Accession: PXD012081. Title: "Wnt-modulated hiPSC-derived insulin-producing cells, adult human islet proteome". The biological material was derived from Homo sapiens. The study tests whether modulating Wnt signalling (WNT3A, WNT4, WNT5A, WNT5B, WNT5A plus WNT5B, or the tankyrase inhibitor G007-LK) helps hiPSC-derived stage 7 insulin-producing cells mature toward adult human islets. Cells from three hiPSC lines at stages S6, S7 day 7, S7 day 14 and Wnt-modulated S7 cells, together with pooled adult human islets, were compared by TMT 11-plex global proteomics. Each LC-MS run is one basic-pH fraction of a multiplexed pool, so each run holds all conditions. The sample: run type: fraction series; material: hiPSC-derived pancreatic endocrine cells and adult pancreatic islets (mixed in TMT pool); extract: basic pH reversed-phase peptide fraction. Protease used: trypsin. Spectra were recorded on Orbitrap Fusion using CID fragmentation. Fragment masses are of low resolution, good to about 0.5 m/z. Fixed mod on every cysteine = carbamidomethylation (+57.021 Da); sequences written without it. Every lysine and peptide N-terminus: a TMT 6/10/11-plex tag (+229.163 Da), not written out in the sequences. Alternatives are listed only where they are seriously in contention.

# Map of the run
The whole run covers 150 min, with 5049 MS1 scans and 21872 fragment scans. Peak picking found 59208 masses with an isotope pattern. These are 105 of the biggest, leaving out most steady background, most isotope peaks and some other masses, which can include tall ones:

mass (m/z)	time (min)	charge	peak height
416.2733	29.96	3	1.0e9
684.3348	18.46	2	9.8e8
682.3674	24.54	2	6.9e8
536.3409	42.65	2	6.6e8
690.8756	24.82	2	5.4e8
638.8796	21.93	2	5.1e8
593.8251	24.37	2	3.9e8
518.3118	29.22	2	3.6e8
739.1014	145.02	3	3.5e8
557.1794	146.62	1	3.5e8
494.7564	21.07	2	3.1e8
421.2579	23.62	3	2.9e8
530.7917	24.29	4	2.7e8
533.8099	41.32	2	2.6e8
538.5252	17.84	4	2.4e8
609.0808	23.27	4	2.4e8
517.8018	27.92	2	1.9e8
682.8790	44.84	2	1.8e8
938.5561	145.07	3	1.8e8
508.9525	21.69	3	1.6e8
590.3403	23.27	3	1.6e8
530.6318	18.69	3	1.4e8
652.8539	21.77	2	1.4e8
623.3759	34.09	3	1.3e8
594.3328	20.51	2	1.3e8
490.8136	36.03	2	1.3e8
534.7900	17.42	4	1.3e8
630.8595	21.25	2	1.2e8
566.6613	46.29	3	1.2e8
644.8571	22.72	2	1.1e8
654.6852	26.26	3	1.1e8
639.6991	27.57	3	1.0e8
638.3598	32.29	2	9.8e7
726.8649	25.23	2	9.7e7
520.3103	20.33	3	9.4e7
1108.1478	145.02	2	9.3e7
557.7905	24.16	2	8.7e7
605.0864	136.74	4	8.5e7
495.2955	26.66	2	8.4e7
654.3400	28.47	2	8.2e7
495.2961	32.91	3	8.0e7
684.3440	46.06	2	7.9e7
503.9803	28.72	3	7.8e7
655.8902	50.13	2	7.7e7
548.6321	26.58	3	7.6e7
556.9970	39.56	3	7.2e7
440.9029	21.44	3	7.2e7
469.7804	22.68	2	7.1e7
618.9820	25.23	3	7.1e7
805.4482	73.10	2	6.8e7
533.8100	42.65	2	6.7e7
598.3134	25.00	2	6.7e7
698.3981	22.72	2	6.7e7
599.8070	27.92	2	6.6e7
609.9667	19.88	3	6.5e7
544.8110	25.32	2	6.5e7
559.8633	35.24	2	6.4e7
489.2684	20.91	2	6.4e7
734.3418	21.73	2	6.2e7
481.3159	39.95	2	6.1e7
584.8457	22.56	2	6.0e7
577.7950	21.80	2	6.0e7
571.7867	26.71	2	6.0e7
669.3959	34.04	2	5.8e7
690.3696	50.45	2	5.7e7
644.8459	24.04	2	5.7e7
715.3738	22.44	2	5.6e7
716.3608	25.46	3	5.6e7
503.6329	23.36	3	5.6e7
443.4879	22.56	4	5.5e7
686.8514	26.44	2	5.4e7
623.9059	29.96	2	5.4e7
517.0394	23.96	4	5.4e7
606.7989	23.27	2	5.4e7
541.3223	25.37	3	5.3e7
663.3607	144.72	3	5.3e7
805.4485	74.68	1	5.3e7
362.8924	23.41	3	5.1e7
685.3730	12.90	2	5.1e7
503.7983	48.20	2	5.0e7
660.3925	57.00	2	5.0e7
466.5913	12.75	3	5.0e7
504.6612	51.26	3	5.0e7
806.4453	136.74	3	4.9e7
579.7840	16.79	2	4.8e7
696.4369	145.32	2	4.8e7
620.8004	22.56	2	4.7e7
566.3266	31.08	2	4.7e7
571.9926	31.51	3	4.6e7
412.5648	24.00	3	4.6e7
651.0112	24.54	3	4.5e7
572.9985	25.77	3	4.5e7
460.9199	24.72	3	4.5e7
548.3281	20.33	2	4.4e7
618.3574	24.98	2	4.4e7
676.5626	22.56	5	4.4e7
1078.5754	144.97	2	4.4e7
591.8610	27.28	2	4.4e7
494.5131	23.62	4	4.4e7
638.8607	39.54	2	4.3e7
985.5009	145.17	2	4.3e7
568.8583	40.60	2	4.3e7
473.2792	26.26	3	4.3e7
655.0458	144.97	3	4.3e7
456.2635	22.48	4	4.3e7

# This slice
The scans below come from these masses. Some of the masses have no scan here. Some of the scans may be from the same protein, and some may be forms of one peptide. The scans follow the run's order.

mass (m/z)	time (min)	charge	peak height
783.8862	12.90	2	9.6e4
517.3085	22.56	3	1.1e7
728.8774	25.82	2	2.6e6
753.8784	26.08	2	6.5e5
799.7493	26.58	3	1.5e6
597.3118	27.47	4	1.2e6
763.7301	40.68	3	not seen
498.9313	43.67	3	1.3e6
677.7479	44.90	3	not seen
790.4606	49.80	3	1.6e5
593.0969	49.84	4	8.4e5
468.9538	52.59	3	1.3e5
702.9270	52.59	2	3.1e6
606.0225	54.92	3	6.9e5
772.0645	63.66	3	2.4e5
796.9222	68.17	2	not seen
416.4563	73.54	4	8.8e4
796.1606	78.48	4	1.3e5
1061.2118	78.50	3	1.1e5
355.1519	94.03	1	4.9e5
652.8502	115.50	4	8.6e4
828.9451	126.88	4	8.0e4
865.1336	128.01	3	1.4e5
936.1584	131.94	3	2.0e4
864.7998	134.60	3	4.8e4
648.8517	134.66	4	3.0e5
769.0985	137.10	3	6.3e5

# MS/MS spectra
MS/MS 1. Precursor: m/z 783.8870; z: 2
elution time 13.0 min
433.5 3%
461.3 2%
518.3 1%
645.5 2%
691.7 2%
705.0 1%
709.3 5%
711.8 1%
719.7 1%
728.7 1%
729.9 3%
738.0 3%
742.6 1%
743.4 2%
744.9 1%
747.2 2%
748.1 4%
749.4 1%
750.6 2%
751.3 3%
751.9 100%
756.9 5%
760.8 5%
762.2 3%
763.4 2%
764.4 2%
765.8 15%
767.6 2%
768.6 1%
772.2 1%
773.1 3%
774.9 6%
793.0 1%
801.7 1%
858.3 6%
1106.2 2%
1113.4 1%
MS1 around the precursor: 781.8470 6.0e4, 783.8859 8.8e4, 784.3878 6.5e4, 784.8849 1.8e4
Peptide: CAGPQDM[+15.9949]EGK (prob. 0.90)
Peaks accounted for: {"709.3": "y4", "743.4": "b5", "774.9": "precursor-H2O 2+", "858.3": "b6"}

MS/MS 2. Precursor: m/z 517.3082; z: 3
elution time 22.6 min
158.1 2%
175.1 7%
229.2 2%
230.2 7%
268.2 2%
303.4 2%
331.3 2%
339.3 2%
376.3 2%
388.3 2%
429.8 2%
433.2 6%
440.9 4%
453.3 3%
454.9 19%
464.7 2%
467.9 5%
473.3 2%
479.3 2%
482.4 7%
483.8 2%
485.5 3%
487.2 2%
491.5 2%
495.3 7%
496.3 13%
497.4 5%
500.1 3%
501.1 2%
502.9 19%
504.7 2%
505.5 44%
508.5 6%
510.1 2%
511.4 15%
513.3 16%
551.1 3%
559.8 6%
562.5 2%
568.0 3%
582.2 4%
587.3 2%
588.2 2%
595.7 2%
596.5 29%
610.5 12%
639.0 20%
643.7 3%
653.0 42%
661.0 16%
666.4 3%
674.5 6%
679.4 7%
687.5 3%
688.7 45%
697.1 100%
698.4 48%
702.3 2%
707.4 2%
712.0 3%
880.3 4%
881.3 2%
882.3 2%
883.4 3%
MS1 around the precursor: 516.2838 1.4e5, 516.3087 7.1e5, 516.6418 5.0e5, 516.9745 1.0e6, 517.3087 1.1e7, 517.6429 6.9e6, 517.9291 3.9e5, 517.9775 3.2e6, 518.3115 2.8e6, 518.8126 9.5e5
Peptide: TGYKEPGIAR (prob. 0.99)
Peaks accounted for: {"175.1": "y1", "229.2": "y2-NH3", "331.3": "b1", "454.9": "b4 2+", "496.3": "y5-NH3", "497.4": "y5-NH3 isotope", "511.4": "precursor-H2O 3+", "513.3": "y5", "568.0": "b6 2+", "596.5": "b7 2+", "610.5": "y9 2+", "653.0": "b8 2+", "688.7": "b9 2+"}

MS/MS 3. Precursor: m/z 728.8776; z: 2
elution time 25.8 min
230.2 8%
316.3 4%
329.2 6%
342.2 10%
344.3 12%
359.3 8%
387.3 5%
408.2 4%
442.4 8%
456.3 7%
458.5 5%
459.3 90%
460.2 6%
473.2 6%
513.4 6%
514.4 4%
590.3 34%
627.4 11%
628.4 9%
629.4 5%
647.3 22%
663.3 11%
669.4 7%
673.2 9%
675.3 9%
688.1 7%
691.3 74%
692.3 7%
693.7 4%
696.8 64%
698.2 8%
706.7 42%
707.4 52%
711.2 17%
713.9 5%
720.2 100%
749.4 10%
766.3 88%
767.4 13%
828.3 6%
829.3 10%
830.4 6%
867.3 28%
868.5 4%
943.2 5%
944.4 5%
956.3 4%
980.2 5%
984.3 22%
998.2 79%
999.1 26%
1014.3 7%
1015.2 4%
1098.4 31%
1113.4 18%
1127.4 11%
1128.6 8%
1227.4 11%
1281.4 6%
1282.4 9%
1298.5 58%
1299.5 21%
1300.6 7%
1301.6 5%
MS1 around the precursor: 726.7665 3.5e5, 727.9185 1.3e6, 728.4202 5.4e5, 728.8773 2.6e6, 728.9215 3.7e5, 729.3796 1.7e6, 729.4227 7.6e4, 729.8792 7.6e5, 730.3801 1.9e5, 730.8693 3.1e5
Peptide: NDMTPPVNPSR (prob. 0.99)
Peaks accounted for: {"316.3": "a1", "342.2": "y3-NH3", "344.3": "b1", "359.3": "y3", "459.3": "b2", "460.2": "b2 isotope", "473.2": "y4", "590.3": "b3", "663.3": "a4", "669.4": "y6", "673.2": "b4-H2O", "691.3": "b4", "692.3": "b4 isotope", "720.2": "precursor-H2O 2+", "749.4": "y7-NH3", "766.3": "y7", "767.4": "y7 isotope", "867.3": "y8", "868.5": "y8 isotope", "984.3": "b7", "998.2": "y9", "999.1": "y9 isotope", "1098.4": "b8", "1113.4": "y10", "1282.4": "b10"}

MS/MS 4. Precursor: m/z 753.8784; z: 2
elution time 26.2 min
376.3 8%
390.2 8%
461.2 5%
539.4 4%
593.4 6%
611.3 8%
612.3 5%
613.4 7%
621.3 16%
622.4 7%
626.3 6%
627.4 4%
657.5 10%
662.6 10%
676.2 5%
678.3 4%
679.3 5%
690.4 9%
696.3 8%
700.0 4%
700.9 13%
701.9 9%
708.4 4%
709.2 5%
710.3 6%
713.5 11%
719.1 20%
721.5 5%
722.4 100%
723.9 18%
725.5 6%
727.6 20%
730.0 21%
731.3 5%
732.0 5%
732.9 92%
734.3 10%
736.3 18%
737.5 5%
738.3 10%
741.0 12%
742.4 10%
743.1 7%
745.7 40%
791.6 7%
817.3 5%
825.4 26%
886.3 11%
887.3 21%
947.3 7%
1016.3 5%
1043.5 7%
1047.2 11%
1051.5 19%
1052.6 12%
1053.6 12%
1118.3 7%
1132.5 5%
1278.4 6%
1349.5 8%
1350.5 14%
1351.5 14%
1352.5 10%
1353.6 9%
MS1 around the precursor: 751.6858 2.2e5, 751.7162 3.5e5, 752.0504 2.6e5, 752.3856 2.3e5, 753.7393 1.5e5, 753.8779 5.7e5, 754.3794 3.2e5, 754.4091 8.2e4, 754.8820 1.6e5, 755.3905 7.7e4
Peptide: CACPYSYK (prob. 0.90)
Peaks accounted for: {"376.3": "y1", "390.2": "b1", "461.2": "b2", "539.4": "y2", "593.4": "a3", "621.3": "b3", "622.4": "b3 isotope", "626.3": "y3", "690.4": "a4", "886.3": "y5"}

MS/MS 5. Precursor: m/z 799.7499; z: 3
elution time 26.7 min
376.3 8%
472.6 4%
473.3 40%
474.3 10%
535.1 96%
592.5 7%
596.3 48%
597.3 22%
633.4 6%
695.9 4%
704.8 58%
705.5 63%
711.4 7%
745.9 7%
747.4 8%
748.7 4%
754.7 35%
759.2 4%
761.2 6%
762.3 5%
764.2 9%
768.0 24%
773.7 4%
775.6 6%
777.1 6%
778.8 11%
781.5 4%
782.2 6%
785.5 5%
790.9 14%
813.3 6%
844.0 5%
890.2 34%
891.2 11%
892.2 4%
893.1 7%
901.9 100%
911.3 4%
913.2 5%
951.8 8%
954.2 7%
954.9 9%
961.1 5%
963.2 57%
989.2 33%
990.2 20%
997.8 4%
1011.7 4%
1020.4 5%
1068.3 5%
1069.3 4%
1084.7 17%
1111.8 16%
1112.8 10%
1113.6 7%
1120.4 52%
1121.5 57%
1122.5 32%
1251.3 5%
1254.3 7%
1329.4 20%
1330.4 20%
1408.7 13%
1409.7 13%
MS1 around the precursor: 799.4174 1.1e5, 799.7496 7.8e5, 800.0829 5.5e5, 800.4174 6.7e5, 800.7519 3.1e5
Peptide: GADCQEVPQDKDGYK (prob. 0.99)
Peaks accounted for: {"376.3": "y1", "473.3": "b3", "474.3": "b3 isotope", "535.1": "y5 2+ or b8-H2O 2+", "596.3": "y3", "597.3": "y3 isotope", "633.4": "b4", "704.8": "y8 2+", "711.4": "y4", "754.7": "y9 2+", "761.2": "b5", "844.0": "b11 2+", "890.2": "b6", "891.2": "b6 isotope", "901.9": "b12 2+", "963.2": "y12 2+", "989.2": "b7", "990.2": "b7 isotope", "1020.4": "y13 2+", "1329.4": "b10", "1330.4": "b10 isotope", "1408.7": "y8", "1409.7": "y8 isotope"}

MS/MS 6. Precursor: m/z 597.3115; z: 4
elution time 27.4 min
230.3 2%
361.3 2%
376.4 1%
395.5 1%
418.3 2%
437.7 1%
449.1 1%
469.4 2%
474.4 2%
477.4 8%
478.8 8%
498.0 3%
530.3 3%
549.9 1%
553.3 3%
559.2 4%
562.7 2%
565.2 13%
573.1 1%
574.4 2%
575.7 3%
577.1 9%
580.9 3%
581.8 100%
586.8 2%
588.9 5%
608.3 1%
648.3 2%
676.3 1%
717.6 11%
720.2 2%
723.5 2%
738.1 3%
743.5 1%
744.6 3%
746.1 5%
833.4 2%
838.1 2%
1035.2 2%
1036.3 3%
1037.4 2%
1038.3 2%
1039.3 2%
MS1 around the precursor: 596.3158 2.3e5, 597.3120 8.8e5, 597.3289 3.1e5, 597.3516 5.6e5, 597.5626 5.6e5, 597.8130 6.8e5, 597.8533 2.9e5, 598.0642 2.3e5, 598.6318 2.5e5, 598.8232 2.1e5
Peptide: KSDRPVYEGPSM[+15.9949]FGGER (prob. 0.99)
Peaks accounted for: {"477.4": "y9 2+", "478.8": "b8 3+", "565.2": "y5", "717.6": "b8 2+", "746.1": "b9 2+"}

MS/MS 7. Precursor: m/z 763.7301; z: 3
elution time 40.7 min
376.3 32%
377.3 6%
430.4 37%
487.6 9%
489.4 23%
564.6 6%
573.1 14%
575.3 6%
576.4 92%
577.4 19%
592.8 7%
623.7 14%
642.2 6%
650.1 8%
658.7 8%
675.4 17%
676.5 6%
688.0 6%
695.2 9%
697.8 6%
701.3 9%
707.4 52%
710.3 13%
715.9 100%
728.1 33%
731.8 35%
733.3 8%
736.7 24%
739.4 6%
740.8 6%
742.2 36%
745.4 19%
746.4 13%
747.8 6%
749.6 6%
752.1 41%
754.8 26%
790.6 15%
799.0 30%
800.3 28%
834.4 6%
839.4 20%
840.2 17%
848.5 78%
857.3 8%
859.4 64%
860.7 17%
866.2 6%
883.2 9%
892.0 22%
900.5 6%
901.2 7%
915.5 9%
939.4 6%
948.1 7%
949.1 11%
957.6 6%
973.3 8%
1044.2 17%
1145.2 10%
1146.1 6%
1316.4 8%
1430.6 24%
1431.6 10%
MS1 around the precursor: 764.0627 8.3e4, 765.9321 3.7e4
Peptide: GGGEGNVDETGNNPSVSLK (prob. 0.99)
Peaks accounted for: {"376.3": "y1", "377.3": "y1 isotope", "430.4": "y6 2+", "487.6": "y7 2+", "489.4": "y2", "573.1": "y9 2+ or b10 2+", "576.4": "y3", "577.4": "y3 isotope", "592.8": "b11-H2O 2+", "623.7": "y10 2+", "658.7": "b12 2+", "675.4": "y4", "676.5": "y4 isotope", "688.0": "y11 2+", "701.3": "b6", "715.9": "b13 2+", "745.4": "y12 2+ or y5-NH3", "799.0": "b15-H2O 2+", "800.3": "b7", "848.5": "b16-H2O 2+", "857.3": "b16 2+", "859.4": "y6", "892.0": "b17-H2O 2+", "901.2": "b17 2+", "915.5": "b8", "957.6": "b18 2+", "973.3": "y17 2+ or y7", "1044.2": "b9", "1316.4": "b12", "1430.6": "b13", "1431.6": "b13 isotope"}

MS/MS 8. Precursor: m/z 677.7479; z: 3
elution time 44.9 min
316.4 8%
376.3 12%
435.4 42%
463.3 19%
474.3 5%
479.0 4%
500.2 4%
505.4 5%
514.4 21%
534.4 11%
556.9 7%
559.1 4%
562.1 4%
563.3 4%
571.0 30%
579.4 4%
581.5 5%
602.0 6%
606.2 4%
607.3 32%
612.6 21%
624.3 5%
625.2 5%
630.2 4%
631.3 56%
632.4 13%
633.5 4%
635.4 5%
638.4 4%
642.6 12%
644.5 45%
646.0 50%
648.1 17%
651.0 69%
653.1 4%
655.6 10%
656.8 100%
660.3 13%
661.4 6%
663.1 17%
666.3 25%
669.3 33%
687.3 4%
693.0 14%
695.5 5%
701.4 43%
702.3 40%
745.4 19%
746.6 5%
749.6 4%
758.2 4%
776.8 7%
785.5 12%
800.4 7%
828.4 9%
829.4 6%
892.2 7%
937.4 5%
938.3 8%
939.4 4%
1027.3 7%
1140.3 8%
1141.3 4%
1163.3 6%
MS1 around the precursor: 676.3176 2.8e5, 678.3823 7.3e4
Peptide: unknown

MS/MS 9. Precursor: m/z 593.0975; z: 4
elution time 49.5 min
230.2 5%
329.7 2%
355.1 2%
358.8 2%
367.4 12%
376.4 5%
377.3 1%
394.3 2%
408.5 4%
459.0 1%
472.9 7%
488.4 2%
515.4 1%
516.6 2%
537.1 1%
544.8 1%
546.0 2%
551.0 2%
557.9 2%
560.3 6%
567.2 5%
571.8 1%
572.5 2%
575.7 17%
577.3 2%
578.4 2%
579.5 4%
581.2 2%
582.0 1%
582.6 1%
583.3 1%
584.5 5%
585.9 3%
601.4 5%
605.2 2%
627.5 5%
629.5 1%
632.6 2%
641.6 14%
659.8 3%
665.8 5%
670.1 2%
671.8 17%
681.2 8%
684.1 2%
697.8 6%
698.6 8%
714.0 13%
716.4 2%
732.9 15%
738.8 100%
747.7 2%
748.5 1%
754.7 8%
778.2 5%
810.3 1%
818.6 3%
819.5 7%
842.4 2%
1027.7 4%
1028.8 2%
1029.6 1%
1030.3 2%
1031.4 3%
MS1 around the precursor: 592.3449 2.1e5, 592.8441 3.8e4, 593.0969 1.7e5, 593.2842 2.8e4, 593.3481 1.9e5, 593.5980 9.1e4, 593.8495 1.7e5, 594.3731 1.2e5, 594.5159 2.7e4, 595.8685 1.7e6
Peptide: VKEESSYILESNRK (prob. 0.99)
Peaks accounted for: {"367.4": "y4 2+", "376.4": "y1", "377.3": "y1 isotope", "408.5": "b3 2+", "472.9": "b4 2+", "641.6": "b7 2+", "670.1": "y9 2+", "681.2": "y13 3+", "754.7": "b9 2+", "778.2": "y11 2+"}

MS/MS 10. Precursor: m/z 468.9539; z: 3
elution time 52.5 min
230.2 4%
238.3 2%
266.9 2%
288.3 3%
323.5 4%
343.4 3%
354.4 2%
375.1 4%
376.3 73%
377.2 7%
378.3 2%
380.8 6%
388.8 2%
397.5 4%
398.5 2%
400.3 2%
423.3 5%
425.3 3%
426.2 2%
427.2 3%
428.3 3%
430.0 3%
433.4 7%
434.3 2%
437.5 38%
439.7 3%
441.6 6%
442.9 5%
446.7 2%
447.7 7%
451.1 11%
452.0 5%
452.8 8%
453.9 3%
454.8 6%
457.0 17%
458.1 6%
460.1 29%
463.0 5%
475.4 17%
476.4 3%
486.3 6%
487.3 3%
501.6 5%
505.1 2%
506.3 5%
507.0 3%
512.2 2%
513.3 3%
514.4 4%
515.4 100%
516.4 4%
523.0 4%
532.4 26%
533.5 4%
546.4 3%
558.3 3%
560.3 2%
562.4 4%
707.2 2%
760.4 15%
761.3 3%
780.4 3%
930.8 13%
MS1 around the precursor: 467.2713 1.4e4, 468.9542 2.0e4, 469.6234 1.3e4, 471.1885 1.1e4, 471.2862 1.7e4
Peptide: LQSSDLGVK (prob. 0.99)
Peaks accounted for: {"343.4": "b1", "376.3": "y1", "377.2": "y1 isotope", "437.5": "b6 2+", "457.0": "b7-H2O 2+", "475.4": "y2", "476.4": "y2 isotope", "515.4": "b8 2+", "532.4": "y3", "533.5": "y3 isotope", "558.3": "b3", "760.4": "b5 or y5", "930.8": "b7"}

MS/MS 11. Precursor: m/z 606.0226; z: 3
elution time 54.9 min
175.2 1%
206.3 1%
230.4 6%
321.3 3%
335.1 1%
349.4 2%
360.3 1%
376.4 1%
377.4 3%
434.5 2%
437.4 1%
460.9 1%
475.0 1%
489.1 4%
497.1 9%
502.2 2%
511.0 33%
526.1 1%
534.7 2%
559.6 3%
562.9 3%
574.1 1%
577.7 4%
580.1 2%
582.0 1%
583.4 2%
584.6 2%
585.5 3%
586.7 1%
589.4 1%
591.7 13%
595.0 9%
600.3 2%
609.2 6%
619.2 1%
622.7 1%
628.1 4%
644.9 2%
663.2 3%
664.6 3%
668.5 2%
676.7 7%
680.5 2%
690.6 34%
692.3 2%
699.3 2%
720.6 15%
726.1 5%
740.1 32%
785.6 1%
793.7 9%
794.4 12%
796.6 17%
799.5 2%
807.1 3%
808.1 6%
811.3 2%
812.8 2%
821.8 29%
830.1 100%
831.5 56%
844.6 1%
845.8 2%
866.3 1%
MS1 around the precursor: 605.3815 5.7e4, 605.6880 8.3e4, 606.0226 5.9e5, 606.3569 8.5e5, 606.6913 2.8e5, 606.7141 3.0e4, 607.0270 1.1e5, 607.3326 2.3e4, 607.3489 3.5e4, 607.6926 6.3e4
Peptide: FGQTKPVYVYR (prob. 0.99)
Peaks accounted for: {"321.3": "y2-NH3", "377.4": "b1", "511.0": "b5 2+", "559.6": "b6 2+", "577.7": "y7 2+", "609.2": "b7 2+", "628.1": "y8 2+", "690.6": "b8 2+", "720.6": "y10 2+", "740.1": "b9 2+", "796.6": "y6", "821.8": "b10 2+"}

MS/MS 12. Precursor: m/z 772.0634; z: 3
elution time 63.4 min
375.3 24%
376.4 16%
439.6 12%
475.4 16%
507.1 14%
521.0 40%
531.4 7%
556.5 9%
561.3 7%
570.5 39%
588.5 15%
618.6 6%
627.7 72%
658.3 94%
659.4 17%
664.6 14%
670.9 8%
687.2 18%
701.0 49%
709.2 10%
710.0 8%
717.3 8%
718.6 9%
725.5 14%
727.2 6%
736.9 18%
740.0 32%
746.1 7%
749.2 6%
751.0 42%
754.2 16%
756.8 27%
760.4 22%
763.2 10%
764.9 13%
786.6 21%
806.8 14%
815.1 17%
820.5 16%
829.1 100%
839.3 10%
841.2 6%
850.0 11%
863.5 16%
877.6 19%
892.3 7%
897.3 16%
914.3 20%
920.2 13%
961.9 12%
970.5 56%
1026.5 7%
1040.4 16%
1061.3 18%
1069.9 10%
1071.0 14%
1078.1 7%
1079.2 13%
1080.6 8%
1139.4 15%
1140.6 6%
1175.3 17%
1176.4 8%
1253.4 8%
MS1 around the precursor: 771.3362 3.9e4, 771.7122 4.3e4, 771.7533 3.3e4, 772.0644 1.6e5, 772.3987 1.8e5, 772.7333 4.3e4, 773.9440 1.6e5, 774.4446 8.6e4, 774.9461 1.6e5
Peptide: RSLGYAYVNFQQPADAER (prob. 0.99)
Peaks accounted for: {"375.3": "y3", "521.0": "b7 2+", "531.4": "y9 2+", "561.3": "y5", "570.5": "b8 2+", "588.5": "y10 2+", "627.7": "b9 2+", "658.3": "y6", "659.4": "y6 isotope", "701.0": "b10 2+", "764.9": "b11 2+", "786.6": "y7", "829.1": "b12 2+", "877.6": "b13 2+ or b6", "897.3": "y8-NH3", "914.3": "y8", "970.5": "b15 2+", "1040.4": "b7", "1061.3": "y9", "1071.0": "b17 2+", "1139.4": "b8", "1140.6": "b8 isotope", "1175.3": "y10", "1176.4": "y10 isotope", "1253.4": "b9"}

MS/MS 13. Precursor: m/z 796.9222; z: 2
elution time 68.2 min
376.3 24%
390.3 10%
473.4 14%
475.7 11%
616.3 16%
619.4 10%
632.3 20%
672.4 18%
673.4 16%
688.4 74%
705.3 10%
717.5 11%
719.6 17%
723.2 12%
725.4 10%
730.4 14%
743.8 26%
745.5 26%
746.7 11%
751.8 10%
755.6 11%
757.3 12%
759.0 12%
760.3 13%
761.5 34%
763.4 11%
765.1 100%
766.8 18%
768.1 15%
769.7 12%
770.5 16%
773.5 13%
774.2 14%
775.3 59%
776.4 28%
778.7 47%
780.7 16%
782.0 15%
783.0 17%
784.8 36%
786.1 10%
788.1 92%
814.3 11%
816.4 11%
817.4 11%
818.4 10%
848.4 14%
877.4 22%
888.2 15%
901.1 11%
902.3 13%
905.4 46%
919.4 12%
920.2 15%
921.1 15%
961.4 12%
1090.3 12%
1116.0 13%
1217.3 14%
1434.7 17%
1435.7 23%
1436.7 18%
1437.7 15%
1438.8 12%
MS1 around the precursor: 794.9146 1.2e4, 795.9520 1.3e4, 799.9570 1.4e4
Peptide: MAAEEEAAAGGK (prob. 0.65); alternatively GSENGTPMDVK (prob. 0.05)
Different peptides fit this precursor.
Peaks accounted for (first sequence): {"376.3": "y1", "632.3": "b4 or y5", "761.5": "b5", "788.1": "precursor-H2O 2+", "961.4": "b7 or y8"}

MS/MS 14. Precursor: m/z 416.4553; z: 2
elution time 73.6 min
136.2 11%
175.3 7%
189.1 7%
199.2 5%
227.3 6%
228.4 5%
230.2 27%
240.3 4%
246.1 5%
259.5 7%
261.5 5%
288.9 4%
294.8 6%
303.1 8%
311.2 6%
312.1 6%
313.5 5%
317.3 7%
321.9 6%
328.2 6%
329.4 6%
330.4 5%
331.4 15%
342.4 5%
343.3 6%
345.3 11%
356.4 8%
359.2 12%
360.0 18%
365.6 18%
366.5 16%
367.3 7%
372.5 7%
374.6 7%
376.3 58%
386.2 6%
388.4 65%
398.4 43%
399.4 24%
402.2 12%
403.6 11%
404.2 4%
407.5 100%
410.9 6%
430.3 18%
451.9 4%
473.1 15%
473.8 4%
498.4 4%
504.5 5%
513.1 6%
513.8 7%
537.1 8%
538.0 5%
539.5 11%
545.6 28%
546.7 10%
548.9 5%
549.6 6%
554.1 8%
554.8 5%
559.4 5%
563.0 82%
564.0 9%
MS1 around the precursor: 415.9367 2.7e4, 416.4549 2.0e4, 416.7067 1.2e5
Peptide: no reliable match

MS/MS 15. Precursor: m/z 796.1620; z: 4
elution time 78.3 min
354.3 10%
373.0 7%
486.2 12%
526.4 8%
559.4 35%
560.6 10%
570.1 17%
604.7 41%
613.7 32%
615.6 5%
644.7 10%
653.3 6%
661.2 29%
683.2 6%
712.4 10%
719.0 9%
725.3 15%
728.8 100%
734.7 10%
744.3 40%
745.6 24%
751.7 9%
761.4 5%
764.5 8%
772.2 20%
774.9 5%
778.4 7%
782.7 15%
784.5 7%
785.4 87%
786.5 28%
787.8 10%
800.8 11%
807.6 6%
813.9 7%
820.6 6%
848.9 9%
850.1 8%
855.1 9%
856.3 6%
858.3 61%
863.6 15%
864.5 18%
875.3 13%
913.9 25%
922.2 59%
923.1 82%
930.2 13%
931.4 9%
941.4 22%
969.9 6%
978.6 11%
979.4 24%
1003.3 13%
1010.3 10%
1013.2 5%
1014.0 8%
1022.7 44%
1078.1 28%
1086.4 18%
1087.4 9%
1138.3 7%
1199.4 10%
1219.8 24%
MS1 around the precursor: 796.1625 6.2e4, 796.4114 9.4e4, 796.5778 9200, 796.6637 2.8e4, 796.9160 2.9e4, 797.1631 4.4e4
Peptide: SLEPEPQQSLEDGSPAKGEPSQAWR (prob. 0.99)
Peaks accounted for: {"373.0": "y6 2+", "559.4": "b3", "560.6": "b3 isotope", "615.6": "y15 3+", "653.3": "y16 3+", "728.8": "y11 2+", "744.3": "y6", "772.2": "y12 2+", "785.4": "b5", "786.5": "b5 isotope", "800.8": "y13 2+", "820.6": "b13 2+", "855.1": "b14-H2O 2+", "858.3": "y14 2+", "875.3": "y22 3+", "922.2": "y15 2+", "930.2": "y8", "931.4": "y8 isotope", "969.9": "y16-H2O 2+", "979.4": "y16 2+", "1010.3": "b7", "1022.7": "y17 2+", "1086.4": "y18 2+", "1199.4": "y20 2+", "1219.8": "b19 2+"}

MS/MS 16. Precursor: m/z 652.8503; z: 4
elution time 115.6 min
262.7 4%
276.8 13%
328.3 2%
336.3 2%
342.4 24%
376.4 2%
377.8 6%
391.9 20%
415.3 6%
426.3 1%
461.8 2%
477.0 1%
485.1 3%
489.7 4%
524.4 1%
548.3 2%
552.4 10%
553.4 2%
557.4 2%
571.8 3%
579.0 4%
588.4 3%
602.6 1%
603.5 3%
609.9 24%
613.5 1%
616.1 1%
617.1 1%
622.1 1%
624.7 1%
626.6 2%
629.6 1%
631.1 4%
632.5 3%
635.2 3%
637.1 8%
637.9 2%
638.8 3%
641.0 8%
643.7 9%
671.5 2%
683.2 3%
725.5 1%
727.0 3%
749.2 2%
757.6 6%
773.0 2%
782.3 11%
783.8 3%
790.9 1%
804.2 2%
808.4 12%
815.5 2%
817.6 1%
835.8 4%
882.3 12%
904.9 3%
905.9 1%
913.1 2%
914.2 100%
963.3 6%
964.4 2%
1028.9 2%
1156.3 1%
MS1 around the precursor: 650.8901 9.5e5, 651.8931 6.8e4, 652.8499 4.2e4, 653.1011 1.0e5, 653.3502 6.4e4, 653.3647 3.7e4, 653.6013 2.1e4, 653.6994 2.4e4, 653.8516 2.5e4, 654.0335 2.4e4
Peptide: GAGHMVPTDKPLAAFTM[+15.9949]FSR (prob. 0.90)
Peaks accounted for: {"276.8": "b4 2+", "342.4": "b5 2+", "391.9": "b6 2+", "415.3": "b3", "552.4": "b4", "553.4": "b4 isotope", "609.9": "y14 3+", "683.2": "b5", "727.0": "b10 2+", "757.6": "y11 2+", "782.3": "b6", "904.9": "y14-H2O 2+", "914.2": "y14 2+"}

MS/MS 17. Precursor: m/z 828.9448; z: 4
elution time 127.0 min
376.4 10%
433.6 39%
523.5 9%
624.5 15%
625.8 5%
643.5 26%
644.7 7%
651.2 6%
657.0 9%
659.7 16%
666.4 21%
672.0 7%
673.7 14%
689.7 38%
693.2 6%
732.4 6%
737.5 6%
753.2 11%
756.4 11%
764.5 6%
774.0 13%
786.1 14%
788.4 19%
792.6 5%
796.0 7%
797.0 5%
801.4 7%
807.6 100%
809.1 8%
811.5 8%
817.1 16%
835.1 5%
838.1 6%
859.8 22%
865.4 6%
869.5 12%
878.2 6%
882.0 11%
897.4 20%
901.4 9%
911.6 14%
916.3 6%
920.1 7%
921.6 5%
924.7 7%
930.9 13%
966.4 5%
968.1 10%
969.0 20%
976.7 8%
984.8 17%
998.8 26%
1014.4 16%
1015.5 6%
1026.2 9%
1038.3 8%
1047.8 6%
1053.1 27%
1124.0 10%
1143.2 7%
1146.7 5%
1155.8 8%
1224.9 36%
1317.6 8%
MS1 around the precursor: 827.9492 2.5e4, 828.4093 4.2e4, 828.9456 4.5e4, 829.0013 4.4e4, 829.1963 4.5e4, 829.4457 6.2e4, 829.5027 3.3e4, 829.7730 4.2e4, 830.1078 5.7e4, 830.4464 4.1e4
Peptide: RPPGLDYSFDTCKPPEEQLTFK (prob. 0.99)
Peaks accounted for: {"376.4": "y1", "433.6": "b6 2+ or y5 2+", "523.5": "y2", "624.5": "y3", "659.7": "y9 2+", "666.4": "b13 3+", "689.7": "b10 2+", "732.4": "b5-H2O", "737.5": "y4", "774.0": "b16 3+", "817.1": "y16 3+ or b17 3+", "838.1": "y10 2+", "859.8": "b18 3+", "897.4": "b19 3+", "930.9": "b20 3+", "969.0": "y12 2+", "998.8": "b13 2+", "1026.2": "y13 2+", "1038.3": "b14-H2O 2+", "1143.2": "y15 2+", "1224.9": "y16 2+ or b17 2+", "1317.6": "y9"}

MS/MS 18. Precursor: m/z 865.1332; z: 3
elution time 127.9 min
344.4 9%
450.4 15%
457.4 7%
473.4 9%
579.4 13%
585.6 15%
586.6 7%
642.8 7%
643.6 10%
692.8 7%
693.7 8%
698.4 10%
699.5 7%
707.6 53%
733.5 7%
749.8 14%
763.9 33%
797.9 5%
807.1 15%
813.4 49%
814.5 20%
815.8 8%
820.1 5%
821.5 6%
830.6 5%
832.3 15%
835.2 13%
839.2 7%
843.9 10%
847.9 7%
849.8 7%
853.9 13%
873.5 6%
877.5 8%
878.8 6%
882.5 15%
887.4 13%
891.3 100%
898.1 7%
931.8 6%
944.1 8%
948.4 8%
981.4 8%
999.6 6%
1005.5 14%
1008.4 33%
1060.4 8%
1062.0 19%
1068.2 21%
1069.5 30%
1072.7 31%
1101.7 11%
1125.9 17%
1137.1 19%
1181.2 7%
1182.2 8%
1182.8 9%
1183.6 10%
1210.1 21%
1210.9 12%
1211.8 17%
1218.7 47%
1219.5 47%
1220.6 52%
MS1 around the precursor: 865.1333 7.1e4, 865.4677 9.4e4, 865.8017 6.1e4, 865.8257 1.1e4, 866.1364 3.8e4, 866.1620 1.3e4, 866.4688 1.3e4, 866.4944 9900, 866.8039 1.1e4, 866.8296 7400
Peptide: NLQLDKNQISCIEEGAFR (prob. 0.99)
Peaks accounted for: {"344.4": "b1", "450.4": "y4", "457.4": "b2", "579.4": "y5", "698.4": "b4", "763.9": "b9 2+", "807.1": "b10 2+", "813.4": "b5", "814.5": "b5 isotope", "821.5": "y7", "887.4": "b11 2+", "891.3": "y13 2+", "948.4": "y14 2+", "981.4": "y8", "1005.5": "y15 2+", "1008.4": "b13 2+", "1069.5": "y16 2+", "1072.7": "b14 2+", "1125.9": "y17 2+", "1210.1": "b17 2+"}

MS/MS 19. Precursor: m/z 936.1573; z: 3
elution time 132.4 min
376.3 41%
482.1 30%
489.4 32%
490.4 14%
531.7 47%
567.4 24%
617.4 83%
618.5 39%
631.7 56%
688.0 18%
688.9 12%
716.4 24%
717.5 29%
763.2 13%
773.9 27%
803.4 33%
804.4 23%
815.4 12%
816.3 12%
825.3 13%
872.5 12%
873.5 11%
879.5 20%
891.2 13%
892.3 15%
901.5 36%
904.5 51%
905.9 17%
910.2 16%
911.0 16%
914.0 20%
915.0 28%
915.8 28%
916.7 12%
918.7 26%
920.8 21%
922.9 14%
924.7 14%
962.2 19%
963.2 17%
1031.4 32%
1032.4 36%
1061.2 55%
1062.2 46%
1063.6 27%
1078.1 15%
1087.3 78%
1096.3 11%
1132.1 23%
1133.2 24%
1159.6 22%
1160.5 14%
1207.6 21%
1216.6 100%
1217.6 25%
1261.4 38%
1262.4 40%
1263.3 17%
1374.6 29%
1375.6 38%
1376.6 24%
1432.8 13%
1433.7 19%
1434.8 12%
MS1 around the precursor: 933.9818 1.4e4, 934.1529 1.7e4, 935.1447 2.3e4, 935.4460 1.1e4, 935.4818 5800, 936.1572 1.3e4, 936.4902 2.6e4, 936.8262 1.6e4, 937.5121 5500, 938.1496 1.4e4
Peptide: MESADQAVAELN[+0.9840]GTQVESVQLK (prob. 0.45); alternatively MESADQ[+0.9840]AVAELNGTQVESVQLK (prob. 0.25)
Localization is not certain.
Peaks accounted for (first sequence): {"376.3": "y1", "489.4": "y2", "490.4": "y2 isotope", "617.4": "y3", "618.5": "y3 isotope", "688.0": "b11 2+", "716.4": "y4", "763.2": "b5", "773.9": "b13 2+ or y12 2+", "803.4": "y5", "815.4": "b14-H2O 2+", "879.5": "b15-H2O 2+", "891.2": "b6", "922.9": "y15 2+", "962.2": "b7", "1031.4": "y7", "1061.2": "b8", "1062.2": "b8 isotope", "1159.6": "y8 or b20 2+", "1261.4": "b10", "1374.6": "b11", "1432.8": "y11"}

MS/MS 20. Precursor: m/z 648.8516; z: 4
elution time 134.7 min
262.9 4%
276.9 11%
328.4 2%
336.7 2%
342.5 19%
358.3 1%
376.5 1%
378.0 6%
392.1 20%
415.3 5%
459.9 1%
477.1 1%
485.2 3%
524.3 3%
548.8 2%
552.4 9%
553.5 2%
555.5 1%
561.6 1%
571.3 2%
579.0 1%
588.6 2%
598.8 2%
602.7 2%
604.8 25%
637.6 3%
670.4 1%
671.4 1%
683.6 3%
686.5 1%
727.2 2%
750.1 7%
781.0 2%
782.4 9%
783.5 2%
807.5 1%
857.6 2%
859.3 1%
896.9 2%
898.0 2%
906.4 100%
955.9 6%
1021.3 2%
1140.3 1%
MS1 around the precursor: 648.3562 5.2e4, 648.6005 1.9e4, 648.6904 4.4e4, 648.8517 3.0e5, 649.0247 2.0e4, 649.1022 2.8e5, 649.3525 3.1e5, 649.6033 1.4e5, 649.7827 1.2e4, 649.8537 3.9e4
Against scan 16, this peptide measures about 15.99 Da lighter. The peaks in common include scan 16's b3, b4, b4 2+, b5, b5 2+, b6 and b6 2+. Shifted by that mass, divided by the ion's charge: scan 16's y14 2+ to 906.4, y14 3+ to 604.8.
Peptide: GAGHMVPTDKPLAAFTMFSR (prob. 0.99)
Peaks accounted for: {"276.9": "b4 2+", "342.5": "b5 2+", "392.1": "b6 2+", "415.3": "b3", "485.2": "b10 3+", "552.4": "b4", "553.5": "b4 isotope", "604.8": "y14 3+", "637.6": "y15 3+", "683.6": "b5", "782.4": "b6", "783.5": "b6 isotope", "857.6": "y13 2+", "906.4": "y14 2+", "955.9": "y15 2+", "1021.3": "y16 2+"}

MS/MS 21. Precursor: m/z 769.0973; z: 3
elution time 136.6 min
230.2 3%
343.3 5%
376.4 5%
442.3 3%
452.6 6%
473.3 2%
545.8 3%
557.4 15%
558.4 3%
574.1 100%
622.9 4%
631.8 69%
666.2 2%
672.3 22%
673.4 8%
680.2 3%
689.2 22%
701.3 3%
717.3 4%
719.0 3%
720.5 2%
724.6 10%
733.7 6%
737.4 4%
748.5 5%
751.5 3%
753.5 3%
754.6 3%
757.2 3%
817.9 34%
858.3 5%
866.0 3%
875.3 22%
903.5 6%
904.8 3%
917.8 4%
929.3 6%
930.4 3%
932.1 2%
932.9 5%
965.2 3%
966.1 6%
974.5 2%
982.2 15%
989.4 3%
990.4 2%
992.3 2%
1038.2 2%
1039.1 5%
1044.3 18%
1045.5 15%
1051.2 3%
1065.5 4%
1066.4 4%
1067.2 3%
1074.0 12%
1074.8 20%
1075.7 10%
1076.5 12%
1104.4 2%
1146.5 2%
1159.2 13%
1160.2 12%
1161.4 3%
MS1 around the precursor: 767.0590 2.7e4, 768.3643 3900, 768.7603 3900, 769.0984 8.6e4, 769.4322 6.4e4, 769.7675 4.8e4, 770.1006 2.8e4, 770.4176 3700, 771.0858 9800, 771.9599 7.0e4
Peptide: IVDDWAN[+0.9840]DGWGLKK (prob. 0.95)
Peaks accounted for: {"442.3": "b2", "557.4": "b3", "558.4": "b3 isotope", "574.1": "y6 2+", "631.8": "y7 2+", "672.3": "b4", "673.4": "b4 isotope", "689.2": "y8 2+", "724.6": "y9 2+", "817.9": "y10 2+", "858.3": "b5", "875.3": "y11 2+", "903.5": "y4", "929.3": "b6", "930.4": "b6 isotope", "982.2": "y13 2+", "1044.3": "b7", "1146.5": "y6", "1159.2": "b8", "1160.2": "b8 isotope"}

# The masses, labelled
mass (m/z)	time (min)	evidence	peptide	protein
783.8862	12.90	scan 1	CAGPQDM[+15.9949]EGK	SLIT1
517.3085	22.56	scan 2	TGYKEPGIAR	SLIT1
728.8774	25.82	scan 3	NDMTPPVNPSR	CANX
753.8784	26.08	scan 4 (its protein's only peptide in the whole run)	CACPYSYK	SLIT3 (rests on one peptide)
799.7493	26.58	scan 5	GADCQEVPQDKDGYK	ATRX
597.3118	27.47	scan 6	KSDRPVYEGPSM[+15.9949]FGGER	YLPM1
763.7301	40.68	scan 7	GGGEGNVDETGNNPSVSLK	ATRX
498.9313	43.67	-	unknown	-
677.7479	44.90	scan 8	unknown	-
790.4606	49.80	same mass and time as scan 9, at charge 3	VKEESSYILESNRK	RUFY3
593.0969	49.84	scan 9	VKEESSYILESNRK	RUFY3
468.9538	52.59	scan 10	LQSSDLGVK	RUFY3
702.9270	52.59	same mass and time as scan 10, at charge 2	LQSSDLGVK	RUFY3
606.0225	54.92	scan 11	FGQTKPVYVYR	ATRX
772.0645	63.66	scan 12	RSLGYAYVNFQQPADAER	PABPC1 (or a close relative)
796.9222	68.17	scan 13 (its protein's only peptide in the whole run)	MAAEEEAAAGGK (uncertain)	BMAL2, if the peptide is right (rests on one peptide)
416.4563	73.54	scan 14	unknown	-
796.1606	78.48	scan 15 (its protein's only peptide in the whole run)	SLEPEPQQSLEDGSPAKGEPSQAWR	HID1 (rests on one peptide)
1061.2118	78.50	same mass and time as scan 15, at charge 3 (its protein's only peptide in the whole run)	SLEPEPQQSLEDGSPAKGEPSQAWR	HID1 (rests on one peptide)
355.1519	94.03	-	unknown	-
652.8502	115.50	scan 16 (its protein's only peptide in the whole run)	GAGHMVPTDKPLAAFTM[+15.9949]FSR	CTSA (rests on one peptide)
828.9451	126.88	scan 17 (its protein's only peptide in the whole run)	RPPGLDYSFDTCKPPEEQLTFK	FGFR3 (rests on one peptide)
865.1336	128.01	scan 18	NLQLDKNQISCIEEGAFR	SLIT1
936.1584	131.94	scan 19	MESADQAVAELN[+0.9840]GTQVESVQLK (only a guess)	NELFE, if the peptide is right
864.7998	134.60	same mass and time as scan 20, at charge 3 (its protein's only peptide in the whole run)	GAGHMVPTDKPLAAFTMFSR	CTSA (rests on one peptide)
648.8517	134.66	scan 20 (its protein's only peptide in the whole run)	GAGHMVPTDKPLAAFTMFSR	CTSA (rests on one peptide)
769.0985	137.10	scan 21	IVDDWAN[+0.9840]DGWGLKK	CANX

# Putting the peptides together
- Scans 1, 2 and 18: 3 peptides of Slit homolog 1 protein (SLIT1, O75093). These scans cover residues 161-178 and 883-902 of its 1534 residues.
- Scans 3 and 21: 2 peptides of Calnexin (CANX, P27824). These scans cover residues 264-274 and 446-459 of its 592 residues.
- Scans 5, 7 and 11: 3 peptides of Transcriptional regulator ATRX (ATRX, P46100). These scans cover residues 602-616, 1964-1982 and 2154-2164 of its 2492 residues.
- Scans 9 and 10: 2 peptides of Protein RUFY3 (RUFY3, Q7L099). These scans cover residues 316-329 and 412-420 of its 469 residues.